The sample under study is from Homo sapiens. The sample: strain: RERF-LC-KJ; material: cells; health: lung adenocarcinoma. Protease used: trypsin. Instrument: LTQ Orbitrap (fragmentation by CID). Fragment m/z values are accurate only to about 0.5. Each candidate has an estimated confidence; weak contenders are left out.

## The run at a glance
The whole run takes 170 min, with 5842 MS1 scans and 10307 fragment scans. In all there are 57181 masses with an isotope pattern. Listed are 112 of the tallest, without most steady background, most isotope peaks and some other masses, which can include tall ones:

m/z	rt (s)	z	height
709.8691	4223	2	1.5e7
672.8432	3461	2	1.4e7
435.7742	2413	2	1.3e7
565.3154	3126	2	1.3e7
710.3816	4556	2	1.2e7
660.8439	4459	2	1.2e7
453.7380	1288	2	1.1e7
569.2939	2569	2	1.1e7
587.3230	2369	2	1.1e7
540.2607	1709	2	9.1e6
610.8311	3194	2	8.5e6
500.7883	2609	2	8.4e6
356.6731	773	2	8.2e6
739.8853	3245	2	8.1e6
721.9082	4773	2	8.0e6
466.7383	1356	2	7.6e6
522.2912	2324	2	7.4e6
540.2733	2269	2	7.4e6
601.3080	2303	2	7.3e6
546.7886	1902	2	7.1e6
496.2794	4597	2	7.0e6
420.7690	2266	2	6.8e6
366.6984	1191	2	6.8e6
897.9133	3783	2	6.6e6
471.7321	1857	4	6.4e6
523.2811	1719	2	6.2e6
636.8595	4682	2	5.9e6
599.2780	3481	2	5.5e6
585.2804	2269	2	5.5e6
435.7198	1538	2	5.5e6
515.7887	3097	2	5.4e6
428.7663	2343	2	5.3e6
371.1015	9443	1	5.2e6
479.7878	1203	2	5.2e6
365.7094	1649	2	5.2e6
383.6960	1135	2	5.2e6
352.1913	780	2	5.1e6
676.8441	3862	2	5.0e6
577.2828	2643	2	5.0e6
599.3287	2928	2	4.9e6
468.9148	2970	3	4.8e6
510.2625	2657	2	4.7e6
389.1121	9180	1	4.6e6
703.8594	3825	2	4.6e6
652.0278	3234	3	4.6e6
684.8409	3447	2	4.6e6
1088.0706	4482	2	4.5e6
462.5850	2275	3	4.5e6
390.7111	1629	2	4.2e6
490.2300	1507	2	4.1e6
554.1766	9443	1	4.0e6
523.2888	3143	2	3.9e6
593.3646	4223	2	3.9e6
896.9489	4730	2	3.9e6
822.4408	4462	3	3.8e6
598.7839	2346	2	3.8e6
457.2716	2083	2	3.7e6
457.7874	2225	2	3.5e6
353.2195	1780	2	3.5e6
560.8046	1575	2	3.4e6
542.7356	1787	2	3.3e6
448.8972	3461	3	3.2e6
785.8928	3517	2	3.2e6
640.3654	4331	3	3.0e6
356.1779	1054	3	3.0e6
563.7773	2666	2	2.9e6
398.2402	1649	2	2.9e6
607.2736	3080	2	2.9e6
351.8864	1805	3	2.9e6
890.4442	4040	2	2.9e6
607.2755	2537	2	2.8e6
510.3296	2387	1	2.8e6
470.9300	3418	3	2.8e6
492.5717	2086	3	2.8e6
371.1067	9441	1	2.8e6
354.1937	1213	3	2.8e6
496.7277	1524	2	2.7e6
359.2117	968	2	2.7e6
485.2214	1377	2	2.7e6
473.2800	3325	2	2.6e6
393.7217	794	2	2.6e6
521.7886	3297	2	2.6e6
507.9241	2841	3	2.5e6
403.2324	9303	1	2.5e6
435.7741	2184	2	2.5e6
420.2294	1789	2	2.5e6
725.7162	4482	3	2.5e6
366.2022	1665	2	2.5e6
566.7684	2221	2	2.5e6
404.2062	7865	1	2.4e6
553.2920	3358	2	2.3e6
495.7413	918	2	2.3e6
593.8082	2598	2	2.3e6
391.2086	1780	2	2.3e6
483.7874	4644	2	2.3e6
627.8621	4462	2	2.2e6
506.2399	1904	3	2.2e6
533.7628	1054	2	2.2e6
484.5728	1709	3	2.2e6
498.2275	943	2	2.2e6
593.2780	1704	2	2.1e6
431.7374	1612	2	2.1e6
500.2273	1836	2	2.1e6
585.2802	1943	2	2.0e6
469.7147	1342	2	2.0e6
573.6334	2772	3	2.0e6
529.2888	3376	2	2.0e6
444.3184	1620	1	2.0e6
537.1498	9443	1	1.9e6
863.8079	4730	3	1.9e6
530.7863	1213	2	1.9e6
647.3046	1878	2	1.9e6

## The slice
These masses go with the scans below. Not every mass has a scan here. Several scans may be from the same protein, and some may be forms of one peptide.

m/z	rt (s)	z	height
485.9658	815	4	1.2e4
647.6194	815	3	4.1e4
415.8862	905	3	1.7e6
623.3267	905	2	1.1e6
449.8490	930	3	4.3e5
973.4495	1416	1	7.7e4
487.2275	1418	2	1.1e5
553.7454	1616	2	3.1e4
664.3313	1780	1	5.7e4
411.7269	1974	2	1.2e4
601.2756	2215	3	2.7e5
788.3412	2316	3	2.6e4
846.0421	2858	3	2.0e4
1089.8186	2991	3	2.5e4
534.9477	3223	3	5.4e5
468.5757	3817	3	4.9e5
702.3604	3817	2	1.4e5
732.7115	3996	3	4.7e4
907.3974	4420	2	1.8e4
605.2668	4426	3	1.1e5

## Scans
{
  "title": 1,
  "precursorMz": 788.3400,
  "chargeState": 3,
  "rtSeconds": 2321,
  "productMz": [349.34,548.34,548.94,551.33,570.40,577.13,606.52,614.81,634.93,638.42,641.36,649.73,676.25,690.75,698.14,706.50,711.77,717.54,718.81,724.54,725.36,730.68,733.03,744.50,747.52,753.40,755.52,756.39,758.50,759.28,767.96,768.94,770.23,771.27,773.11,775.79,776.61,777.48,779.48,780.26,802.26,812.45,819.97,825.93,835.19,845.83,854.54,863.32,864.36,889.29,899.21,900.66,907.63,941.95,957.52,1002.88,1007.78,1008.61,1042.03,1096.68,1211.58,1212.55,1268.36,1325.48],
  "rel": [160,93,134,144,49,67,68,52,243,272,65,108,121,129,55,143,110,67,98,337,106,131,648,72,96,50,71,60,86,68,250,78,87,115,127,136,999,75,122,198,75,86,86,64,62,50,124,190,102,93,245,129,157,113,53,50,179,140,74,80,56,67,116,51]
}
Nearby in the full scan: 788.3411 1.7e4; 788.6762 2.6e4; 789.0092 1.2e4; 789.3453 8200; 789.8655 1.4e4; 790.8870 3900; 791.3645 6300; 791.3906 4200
ID: DLLHSEGSENEGPVSSSSSDC[+71.0371]R (prob. 90%)
Ion assignments:
b15(2+) 776.61
b14(2+) 733.03
y5 638.42
b12(2+) 634.93
b17(2+) 863.32
y2 349.34
y4 551.33
b17-H2O(2+) 854.54
b5-H2O or y10(2+) 548.34
b16(2+) 819.97
y7 812.45
b11(2+) 606.52
y11(2+) 577.13
y12(2+) 641.36
y16-H2O(2+) 825.93
y16(2+) 835.19
b11 1211.58

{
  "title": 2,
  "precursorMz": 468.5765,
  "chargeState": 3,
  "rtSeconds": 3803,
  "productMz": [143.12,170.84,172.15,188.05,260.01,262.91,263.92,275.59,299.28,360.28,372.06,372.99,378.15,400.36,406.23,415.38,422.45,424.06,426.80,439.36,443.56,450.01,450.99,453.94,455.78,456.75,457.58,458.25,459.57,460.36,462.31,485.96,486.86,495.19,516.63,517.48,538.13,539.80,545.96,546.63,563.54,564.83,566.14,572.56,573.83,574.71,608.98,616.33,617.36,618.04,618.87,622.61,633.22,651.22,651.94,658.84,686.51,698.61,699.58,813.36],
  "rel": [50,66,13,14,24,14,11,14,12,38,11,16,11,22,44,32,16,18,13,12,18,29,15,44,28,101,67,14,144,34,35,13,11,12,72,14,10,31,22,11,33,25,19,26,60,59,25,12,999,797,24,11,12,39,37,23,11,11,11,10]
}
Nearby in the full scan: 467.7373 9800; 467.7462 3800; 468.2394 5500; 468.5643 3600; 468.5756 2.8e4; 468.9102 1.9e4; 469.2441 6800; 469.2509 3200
ID: AVNGETLKTGGDNK (prob. 85%) or another sequence or form (prob. 15%)
Ion assignments:
y12(2+) 617.36
y7(2+) 360.28

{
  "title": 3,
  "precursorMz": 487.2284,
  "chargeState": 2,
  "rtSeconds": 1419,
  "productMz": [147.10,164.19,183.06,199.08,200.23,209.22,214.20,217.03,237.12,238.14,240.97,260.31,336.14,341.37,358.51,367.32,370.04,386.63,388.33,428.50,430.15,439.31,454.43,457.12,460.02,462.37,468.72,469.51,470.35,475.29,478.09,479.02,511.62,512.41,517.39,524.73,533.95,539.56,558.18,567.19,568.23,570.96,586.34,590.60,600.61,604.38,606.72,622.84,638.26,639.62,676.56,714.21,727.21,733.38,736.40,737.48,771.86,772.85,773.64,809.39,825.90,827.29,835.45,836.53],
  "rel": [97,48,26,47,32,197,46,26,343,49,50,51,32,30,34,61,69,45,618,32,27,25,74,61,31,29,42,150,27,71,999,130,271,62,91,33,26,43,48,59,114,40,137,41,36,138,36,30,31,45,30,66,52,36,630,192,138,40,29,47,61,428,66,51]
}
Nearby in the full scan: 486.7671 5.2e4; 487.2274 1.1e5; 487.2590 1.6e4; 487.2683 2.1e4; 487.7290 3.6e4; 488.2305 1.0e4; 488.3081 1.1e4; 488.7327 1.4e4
ID: [-17.0265]-QEESEQIK (prob. 99%)
Ion assignments:
precursor-H2O(2+) 478.09
y3 388.33
b7 827.29
y5 604.38
b5 or y5-H2O 586.34
b5-H2O 568.23
y1 147.10
y4 517.39
b3 370.04
b6 714.21
b4 457.12
y2 260.31
b2 240.97
b7-H2O 809.39
y6 733.38

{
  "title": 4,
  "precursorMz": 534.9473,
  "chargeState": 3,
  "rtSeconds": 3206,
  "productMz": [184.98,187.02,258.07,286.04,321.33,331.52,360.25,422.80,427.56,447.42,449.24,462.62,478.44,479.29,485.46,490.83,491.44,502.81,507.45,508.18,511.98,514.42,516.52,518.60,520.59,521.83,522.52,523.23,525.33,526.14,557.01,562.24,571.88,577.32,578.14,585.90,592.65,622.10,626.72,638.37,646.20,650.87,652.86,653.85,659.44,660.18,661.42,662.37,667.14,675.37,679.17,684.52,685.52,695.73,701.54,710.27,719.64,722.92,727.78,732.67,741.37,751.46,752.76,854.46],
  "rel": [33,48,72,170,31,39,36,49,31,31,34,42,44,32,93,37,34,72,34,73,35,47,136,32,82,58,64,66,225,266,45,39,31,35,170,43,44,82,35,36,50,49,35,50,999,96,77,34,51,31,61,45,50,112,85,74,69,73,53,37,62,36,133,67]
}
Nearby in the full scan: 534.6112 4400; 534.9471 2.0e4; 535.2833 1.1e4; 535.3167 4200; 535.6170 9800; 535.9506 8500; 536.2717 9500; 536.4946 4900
ID: FPDTVSTVGGAFYLK isolated at M+1 (prob. 45%) or VWYVSNIDGTHIAK (prob. 25%) or another sequence or form (prob. 30%)
More than one sequence is compatible with the scan.
Ion assignments, taking the likeliest candidate:
y4(2+) 286.04
b11(2+) 516.52
y12(2+) 622.10
y8 854.46
b3 360.25

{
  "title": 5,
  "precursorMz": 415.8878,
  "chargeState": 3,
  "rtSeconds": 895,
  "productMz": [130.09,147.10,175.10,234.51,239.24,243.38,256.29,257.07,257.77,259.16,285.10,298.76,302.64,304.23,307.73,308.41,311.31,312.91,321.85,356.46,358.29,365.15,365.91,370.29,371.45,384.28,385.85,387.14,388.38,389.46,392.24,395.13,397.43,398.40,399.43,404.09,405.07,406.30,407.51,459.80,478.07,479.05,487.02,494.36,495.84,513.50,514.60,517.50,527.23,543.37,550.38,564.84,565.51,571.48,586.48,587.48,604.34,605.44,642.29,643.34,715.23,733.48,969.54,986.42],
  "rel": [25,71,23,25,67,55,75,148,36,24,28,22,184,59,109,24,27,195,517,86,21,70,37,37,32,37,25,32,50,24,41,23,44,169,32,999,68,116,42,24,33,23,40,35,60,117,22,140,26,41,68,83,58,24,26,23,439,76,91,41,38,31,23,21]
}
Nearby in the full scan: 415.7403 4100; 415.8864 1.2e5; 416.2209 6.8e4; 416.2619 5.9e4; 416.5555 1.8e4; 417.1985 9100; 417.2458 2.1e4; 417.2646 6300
Compared with scan 3, the neutral mass is about 272.20 Da heavier. The peaks in common include that scan's y1, y3, y4, y5 and y6. Moved by the same mass: that scan's b2 to 513.50 (b4 here), b3 to 642.29 (b5 here), b6 to 986.42 (b8 here).
ID: VRQEESEQIK (prob. 99%)
Ion assignments:
b5(2+) 321.85
y5 604.34
b5-H2O(2+) 312.91
y5(2+) 302.64
b4(2+) 257.07
y4 517.50
b4 513.50
b5 642.29
b6-H2O(2+) or a3 356.46
y9-H2O(2+) 564.84
y5+i 605.44
b2 256.29
y1 147.10
b9(2+) 550.38
b2-NH3 239.24
y8(2+) 495.84
y3 388.38
b5+i 643.34
b3 384.28
y6 733.48
b4+i 514.60
b8 986.42

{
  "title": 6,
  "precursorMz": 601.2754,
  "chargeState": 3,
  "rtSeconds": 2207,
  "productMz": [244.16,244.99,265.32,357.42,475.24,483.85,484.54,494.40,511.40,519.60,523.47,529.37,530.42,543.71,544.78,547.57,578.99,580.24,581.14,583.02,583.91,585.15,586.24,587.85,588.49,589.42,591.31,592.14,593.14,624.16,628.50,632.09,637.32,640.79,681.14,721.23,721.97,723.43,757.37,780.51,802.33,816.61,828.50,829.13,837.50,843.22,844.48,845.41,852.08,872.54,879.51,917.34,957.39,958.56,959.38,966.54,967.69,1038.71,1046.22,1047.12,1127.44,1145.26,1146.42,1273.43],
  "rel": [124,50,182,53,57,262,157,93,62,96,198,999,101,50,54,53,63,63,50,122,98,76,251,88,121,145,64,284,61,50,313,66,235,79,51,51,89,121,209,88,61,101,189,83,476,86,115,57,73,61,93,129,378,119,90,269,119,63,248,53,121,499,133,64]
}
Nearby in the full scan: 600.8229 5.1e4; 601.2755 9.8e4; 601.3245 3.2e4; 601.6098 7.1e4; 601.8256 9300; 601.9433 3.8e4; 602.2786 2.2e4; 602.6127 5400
ID: TWLQVSSLC[+71.0371]C[+71.0371]M[+15.9949]AC[+71.0371]K (prob. 50%) or another sequence or form (prob. 50%)
Ion assignments:
b4 529.37
b5 or y10-H2O(2+) 628.50
y10(2+) 637.32
b13(2+) 828.50
b4(2+) 265.32
b4+i 530.42
y9(2+) 587.85
y10 1273.43
b4-H2O 511.40
b7 802.33
y5(2+) 357.42

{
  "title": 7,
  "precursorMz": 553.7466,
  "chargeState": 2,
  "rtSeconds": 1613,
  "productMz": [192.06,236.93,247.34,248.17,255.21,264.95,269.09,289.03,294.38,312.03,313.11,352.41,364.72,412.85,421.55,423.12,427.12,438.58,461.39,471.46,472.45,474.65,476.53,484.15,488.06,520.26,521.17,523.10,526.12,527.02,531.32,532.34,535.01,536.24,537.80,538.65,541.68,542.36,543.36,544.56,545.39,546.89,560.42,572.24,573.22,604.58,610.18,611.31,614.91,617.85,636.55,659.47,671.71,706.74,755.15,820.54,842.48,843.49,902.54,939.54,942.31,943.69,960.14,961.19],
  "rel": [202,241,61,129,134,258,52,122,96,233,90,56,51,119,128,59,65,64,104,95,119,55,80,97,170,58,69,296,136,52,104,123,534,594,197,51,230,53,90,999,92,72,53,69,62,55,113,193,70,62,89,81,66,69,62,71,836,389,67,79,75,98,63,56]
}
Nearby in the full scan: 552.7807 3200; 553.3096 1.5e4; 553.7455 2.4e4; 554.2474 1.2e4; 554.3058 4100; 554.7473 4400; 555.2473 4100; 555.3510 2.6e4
ID: YTSC[+71.0371]ETGFK (prob. 90%)
Ion assignments:
precursor-H2O(2+) 544.56
y7 842.48
y7+i 843.49
b2 264.95
a2 236.93
b4 526.12
y7(2+) 421.55
y8(2+) 472.45
b8-H2O 942.31
b8 960.14
y6 755.15
b4+i 527.02

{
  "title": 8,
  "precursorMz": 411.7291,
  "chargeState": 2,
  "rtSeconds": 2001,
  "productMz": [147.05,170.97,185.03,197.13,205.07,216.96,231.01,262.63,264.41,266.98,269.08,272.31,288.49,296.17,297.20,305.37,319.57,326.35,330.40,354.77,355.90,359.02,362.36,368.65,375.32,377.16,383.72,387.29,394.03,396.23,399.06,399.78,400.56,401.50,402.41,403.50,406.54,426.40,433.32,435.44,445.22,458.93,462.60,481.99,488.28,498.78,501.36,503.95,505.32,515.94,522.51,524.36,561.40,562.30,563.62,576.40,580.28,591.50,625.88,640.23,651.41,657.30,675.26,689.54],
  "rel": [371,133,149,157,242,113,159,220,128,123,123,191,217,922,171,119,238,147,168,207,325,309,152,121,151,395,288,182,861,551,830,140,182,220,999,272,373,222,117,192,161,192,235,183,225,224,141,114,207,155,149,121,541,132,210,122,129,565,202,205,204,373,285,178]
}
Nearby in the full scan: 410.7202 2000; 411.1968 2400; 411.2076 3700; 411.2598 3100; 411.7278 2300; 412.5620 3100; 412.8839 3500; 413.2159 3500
ID: no confident match

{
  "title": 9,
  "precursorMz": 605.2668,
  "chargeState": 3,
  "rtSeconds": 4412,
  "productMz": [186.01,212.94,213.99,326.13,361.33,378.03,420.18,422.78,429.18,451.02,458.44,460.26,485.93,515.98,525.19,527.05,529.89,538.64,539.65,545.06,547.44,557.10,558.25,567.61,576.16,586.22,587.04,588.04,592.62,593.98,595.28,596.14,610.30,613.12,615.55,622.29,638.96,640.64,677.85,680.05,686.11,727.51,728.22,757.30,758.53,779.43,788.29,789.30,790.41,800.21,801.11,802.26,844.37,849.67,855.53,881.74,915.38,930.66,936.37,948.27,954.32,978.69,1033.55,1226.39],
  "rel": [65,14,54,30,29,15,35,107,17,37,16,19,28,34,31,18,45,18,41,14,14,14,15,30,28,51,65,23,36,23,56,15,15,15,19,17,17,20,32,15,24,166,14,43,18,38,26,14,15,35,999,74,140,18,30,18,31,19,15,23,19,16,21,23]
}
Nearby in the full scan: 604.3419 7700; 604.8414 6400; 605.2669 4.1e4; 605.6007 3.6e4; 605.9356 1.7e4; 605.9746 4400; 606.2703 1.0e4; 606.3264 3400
ID: NVFVEFYAPWC[+71.0371]GHC[+71.0371] (prob. 90%)
Ion assignments:
y12(2+) 801.11
y11(2+) 727.51
y6 844.37
y6(2+) 422.78
a2 186.01
b2 213.99
y8(2+) 539.65
y10(2+) 677.85
y7 915.38
b3 361.33
b8(2+) 485.93

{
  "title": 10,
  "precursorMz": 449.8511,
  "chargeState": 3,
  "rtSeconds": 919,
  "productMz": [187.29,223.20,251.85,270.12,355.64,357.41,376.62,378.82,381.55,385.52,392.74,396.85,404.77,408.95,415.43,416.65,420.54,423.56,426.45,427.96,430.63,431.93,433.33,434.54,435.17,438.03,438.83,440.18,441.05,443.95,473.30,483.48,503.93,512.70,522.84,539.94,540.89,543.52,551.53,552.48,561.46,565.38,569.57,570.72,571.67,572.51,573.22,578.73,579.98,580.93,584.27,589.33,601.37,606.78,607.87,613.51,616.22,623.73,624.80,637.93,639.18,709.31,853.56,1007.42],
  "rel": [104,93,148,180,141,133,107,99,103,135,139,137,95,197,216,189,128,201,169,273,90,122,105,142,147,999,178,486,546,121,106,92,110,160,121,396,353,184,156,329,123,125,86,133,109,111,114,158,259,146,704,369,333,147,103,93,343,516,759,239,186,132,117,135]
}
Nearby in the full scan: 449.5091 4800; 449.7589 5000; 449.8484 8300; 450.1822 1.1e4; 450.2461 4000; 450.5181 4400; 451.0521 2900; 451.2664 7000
ID: no peptide assigned

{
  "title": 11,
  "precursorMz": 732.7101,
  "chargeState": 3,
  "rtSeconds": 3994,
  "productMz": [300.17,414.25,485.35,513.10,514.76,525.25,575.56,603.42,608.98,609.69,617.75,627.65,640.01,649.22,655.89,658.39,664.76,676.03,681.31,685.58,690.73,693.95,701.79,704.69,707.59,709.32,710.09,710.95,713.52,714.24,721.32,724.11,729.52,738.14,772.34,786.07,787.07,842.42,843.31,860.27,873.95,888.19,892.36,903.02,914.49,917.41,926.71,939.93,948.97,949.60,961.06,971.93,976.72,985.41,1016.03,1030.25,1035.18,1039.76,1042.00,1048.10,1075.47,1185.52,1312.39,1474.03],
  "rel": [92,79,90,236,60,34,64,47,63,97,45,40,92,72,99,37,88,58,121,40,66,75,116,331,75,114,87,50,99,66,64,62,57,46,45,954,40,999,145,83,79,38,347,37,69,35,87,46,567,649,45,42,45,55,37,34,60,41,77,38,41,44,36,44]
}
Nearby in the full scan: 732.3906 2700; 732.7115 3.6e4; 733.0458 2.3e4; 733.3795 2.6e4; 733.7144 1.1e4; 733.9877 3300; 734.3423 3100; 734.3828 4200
ID: IWNVIYEENC[+71.0371]FKPQTIK (prob. 90%)
Ion assignments:
y13(2+) 842.42
y12(2+) 786.07
y15(2+) 948.97
y14(2+) 892.36
y11(2+) 704.69
b4 513.10
b2 300.17
y10(2+) 640.01
a4 485.35
b3 414.25
y16(2+) 1042.00
y9(2+) 575.56
b6-NH3 772.34

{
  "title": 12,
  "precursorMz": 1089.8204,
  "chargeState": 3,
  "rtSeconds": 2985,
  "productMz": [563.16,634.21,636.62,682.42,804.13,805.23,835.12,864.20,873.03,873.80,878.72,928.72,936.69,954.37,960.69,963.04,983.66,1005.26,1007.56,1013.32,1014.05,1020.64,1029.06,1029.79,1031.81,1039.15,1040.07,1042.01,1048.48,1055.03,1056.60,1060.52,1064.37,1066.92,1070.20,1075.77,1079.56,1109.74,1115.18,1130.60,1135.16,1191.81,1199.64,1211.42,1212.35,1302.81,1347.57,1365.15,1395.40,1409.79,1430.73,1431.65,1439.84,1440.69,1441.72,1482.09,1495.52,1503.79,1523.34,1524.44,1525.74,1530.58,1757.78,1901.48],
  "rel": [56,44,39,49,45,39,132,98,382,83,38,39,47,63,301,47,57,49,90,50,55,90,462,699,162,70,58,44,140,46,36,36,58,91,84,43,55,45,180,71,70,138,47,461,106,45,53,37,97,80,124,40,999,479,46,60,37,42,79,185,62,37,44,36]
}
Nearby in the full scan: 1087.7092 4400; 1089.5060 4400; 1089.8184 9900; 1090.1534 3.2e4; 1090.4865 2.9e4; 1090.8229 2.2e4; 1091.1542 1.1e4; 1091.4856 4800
ID: SSSQPSSC[+71.0371]C[+71.0371]SDPSKPGGNVEGATQSLAEQMR (prob. 90%)
Ion assignments:
y27(2+) 1439.84
b20-H2O(2+) 1029.79
y20(2+) 1029.06
b11 1211.42
y17(2+) 873.03
y29(3+) 1031.81
b8 835.12
y27-H2O(2+) 1430.73
b11+i 1212.35
b13 1395.40
b14 1523.34
b20(2+) 1039.15
y4 563.16
y25(2+) 1347.57
y5 634.21
y28(2+) 1503.79

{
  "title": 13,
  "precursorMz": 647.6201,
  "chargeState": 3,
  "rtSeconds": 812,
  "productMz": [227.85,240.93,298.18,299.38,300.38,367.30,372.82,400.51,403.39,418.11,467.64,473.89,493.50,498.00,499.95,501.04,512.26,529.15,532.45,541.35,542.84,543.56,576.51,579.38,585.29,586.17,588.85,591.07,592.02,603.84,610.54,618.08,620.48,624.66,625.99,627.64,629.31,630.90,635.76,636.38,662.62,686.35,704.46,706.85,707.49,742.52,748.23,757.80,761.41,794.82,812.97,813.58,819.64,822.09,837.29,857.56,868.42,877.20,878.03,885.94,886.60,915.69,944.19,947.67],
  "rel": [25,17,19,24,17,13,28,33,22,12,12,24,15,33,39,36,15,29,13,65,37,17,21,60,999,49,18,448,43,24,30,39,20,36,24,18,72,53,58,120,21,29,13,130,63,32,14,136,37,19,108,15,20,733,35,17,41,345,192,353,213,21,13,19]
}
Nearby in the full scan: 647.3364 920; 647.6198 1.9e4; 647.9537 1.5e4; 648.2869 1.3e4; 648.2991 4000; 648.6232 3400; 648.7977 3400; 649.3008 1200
ID: AVQETDDTSHQEAAC[+71.0371]HK (prob. 90%)
Ion assignments:
y14(2+) 822.09
y15(3+) 591.07
y15(2+) 885.94
y13(2+) 757.80
y12(2+) or b13(2+) 706.85
y14-H2O(2+) 812.97
y9(2+) 541.35
y8(2+) 498.00

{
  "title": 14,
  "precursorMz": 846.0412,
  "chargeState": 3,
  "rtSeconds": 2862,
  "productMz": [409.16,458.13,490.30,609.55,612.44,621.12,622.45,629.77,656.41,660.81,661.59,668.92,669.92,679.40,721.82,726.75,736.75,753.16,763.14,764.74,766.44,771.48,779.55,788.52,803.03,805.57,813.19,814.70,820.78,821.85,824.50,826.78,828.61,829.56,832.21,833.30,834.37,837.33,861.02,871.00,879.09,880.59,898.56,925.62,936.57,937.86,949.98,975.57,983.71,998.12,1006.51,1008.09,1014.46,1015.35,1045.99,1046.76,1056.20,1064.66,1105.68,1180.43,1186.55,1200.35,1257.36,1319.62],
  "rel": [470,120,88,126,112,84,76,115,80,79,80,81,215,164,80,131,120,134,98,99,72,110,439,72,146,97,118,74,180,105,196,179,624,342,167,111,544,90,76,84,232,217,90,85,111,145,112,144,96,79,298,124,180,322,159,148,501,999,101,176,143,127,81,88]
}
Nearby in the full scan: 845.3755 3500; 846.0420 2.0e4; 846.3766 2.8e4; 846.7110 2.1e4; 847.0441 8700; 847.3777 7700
ID: HTQENC[+71.0371]ETWGVNGETGTLVDM[+15.9949]K (prob. 90%)
Ion assignments:
b19(2+) 1064.66
b14(2+) 828.61
y3 409.16
y7 779.55
b18(2+) 1015.35
y8 880.59
b11-H2O(2+) 669.92
b8 1014.46
y11 1180.43
y21(2+) or b9 1200.35
b13(2+) 764.74
y4-H2O 490.30
y13(2+) 668.92
b10 1257.36
b6-H2O 766.44

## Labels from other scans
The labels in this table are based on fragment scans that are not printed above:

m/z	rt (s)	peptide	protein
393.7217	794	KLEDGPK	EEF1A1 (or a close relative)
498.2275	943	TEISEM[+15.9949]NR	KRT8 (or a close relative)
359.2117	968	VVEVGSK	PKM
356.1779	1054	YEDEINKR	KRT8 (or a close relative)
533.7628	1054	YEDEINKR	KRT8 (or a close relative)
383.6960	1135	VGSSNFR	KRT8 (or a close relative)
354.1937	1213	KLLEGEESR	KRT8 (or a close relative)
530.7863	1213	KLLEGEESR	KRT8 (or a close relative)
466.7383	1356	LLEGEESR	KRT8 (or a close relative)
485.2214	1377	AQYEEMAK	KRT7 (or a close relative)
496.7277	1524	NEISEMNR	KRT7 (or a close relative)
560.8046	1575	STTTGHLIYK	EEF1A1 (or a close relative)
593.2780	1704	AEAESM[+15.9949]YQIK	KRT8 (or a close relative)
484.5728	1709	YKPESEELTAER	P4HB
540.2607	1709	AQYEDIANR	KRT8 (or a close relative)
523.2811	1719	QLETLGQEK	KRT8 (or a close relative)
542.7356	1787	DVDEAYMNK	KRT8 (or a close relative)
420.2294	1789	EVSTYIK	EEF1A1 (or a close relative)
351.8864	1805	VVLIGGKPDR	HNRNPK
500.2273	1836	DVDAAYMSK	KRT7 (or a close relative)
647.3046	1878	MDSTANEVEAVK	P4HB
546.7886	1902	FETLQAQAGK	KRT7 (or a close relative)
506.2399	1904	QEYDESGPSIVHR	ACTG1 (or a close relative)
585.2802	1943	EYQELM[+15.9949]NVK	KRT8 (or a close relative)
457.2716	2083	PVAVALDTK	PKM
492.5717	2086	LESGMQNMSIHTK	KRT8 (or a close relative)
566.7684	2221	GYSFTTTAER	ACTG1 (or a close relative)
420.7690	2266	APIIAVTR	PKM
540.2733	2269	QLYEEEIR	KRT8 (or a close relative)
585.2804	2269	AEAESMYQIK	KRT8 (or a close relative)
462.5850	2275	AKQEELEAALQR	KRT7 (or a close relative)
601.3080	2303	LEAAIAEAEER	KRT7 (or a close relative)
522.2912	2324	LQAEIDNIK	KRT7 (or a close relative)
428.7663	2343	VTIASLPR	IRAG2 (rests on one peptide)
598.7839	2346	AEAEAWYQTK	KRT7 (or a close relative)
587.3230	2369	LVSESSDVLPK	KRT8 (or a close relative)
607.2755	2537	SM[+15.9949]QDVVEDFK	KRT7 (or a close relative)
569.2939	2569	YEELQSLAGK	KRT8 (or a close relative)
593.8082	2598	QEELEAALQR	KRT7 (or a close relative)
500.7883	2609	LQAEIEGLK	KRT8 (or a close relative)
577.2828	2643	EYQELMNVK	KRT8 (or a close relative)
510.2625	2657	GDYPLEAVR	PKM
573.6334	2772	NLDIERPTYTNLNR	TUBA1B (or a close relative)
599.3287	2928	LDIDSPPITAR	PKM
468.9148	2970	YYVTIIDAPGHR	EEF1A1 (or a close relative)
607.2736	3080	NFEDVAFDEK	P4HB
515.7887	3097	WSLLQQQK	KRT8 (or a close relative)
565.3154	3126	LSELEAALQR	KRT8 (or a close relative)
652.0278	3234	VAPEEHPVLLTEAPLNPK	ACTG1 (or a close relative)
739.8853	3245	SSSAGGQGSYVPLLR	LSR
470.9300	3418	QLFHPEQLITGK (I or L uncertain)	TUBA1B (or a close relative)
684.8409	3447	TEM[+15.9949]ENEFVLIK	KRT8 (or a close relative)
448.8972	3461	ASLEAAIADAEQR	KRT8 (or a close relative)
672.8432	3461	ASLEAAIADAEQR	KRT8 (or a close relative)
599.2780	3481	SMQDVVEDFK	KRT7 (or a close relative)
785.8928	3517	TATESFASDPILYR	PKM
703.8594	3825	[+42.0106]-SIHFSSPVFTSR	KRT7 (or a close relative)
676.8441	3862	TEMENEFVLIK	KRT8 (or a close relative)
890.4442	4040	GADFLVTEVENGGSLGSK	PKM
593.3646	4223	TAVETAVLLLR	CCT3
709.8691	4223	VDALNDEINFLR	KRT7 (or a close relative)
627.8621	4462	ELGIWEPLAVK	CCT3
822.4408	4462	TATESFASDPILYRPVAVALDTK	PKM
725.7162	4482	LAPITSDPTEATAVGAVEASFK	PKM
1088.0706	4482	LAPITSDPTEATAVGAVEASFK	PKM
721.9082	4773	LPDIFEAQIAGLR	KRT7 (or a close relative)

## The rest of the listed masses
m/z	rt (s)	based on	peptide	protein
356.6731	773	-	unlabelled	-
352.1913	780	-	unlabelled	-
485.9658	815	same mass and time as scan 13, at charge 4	AVQETDDTSHQEAAC[+71.0371]HK	SERPINA1 of Bos taurus, a contaminant
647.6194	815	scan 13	AVQETDDTSHQEAAC[+71.0371]HK	SERPINA1 of Bos taurus, a contaminant
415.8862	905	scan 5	VRQEESEQIK	KRT7 (or a close relative)
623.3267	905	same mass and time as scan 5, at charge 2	VRQEESEQIK	KRT7 (or a close relative)
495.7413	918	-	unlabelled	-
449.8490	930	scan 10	unlabelled	-
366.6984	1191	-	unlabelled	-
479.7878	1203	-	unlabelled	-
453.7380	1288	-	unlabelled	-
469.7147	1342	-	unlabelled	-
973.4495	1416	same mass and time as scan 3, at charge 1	[-17.0265]-QEESEQIK	KRT7 (or a close relative)
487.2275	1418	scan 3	[-17.0265]-QEESEQIK	KRT7 (or a close relative)
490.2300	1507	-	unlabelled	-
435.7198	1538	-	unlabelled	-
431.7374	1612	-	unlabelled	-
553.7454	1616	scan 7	YTSC[+71.0371]ETGFK	NT5C2
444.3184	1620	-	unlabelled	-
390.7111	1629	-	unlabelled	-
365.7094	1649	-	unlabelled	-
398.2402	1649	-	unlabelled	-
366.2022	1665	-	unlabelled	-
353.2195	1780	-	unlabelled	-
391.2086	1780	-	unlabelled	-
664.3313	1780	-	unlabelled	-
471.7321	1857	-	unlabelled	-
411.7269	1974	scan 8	unlabelled	-
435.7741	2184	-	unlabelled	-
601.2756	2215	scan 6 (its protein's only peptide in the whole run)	TWLQVSSLC[+71.0371]C[+71.0371]M[+15.9949]AC[+71.0371]K (only a guess)	PDK1, if the peptide is right (rests on one peptide)
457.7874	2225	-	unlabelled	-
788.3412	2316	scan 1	DLLHSEGSENEGPVSSSSSDC[+71.0371]R	PPP4R2
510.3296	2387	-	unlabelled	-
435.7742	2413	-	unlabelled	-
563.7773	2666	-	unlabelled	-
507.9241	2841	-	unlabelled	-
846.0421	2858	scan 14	HTQENC[+71.0371]ETWGVNGETGTLVDM[+15.9949]K	CCT3
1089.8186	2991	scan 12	SSSQPSSC[+71.0371]C[+71.0371]SDPSKPGGNVEGATQSLAEQMR	SQSTM1
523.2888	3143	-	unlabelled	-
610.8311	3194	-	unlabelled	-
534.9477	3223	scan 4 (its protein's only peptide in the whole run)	FPDTVSTVGGAFYLK isolated at M+1 (only a guess)	RAB20, if the peptide is right (rests on one peptide)
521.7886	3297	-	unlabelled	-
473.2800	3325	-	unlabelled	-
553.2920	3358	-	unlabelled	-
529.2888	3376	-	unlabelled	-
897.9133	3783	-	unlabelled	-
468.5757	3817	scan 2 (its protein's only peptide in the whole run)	AVNGETLKTGGDNK	CEP170 (rests on one peptide)
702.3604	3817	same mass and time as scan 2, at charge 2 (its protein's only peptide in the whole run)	AVNGETLKTGGDNK	CEP170 (rests on one peptide)
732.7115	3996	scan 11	IWNVIYEENC[+71.0371]FKPQTIK	ERO1A
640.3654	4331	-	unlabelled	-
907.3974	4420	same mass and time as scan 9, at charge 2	NVFVEFYAPWC[+71.0371]GHC[+71.0371]	P4HB
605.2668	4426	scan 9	NVFVEFYAPWC[+71.0371]GHC[+71.0371]	P4HB
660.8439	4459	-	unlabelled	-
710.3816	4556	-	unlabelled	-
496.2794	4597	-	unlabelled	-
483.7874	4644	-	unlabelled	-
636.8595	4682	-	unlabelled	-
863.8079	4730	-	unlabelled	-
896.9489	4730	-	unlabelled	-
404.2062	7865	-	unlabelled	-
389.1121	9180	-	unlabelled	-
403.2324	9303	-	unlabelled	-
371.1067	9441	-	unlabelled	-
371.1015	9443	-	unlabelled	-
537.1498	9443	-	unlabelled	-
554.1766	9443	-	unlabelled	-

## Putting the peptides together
- Scans 3 and 5: 2 peptides of Keratin, type II cytoskeletal 7 (KRT7, P08729). These scans cover residues 87-96 of its 469 residues.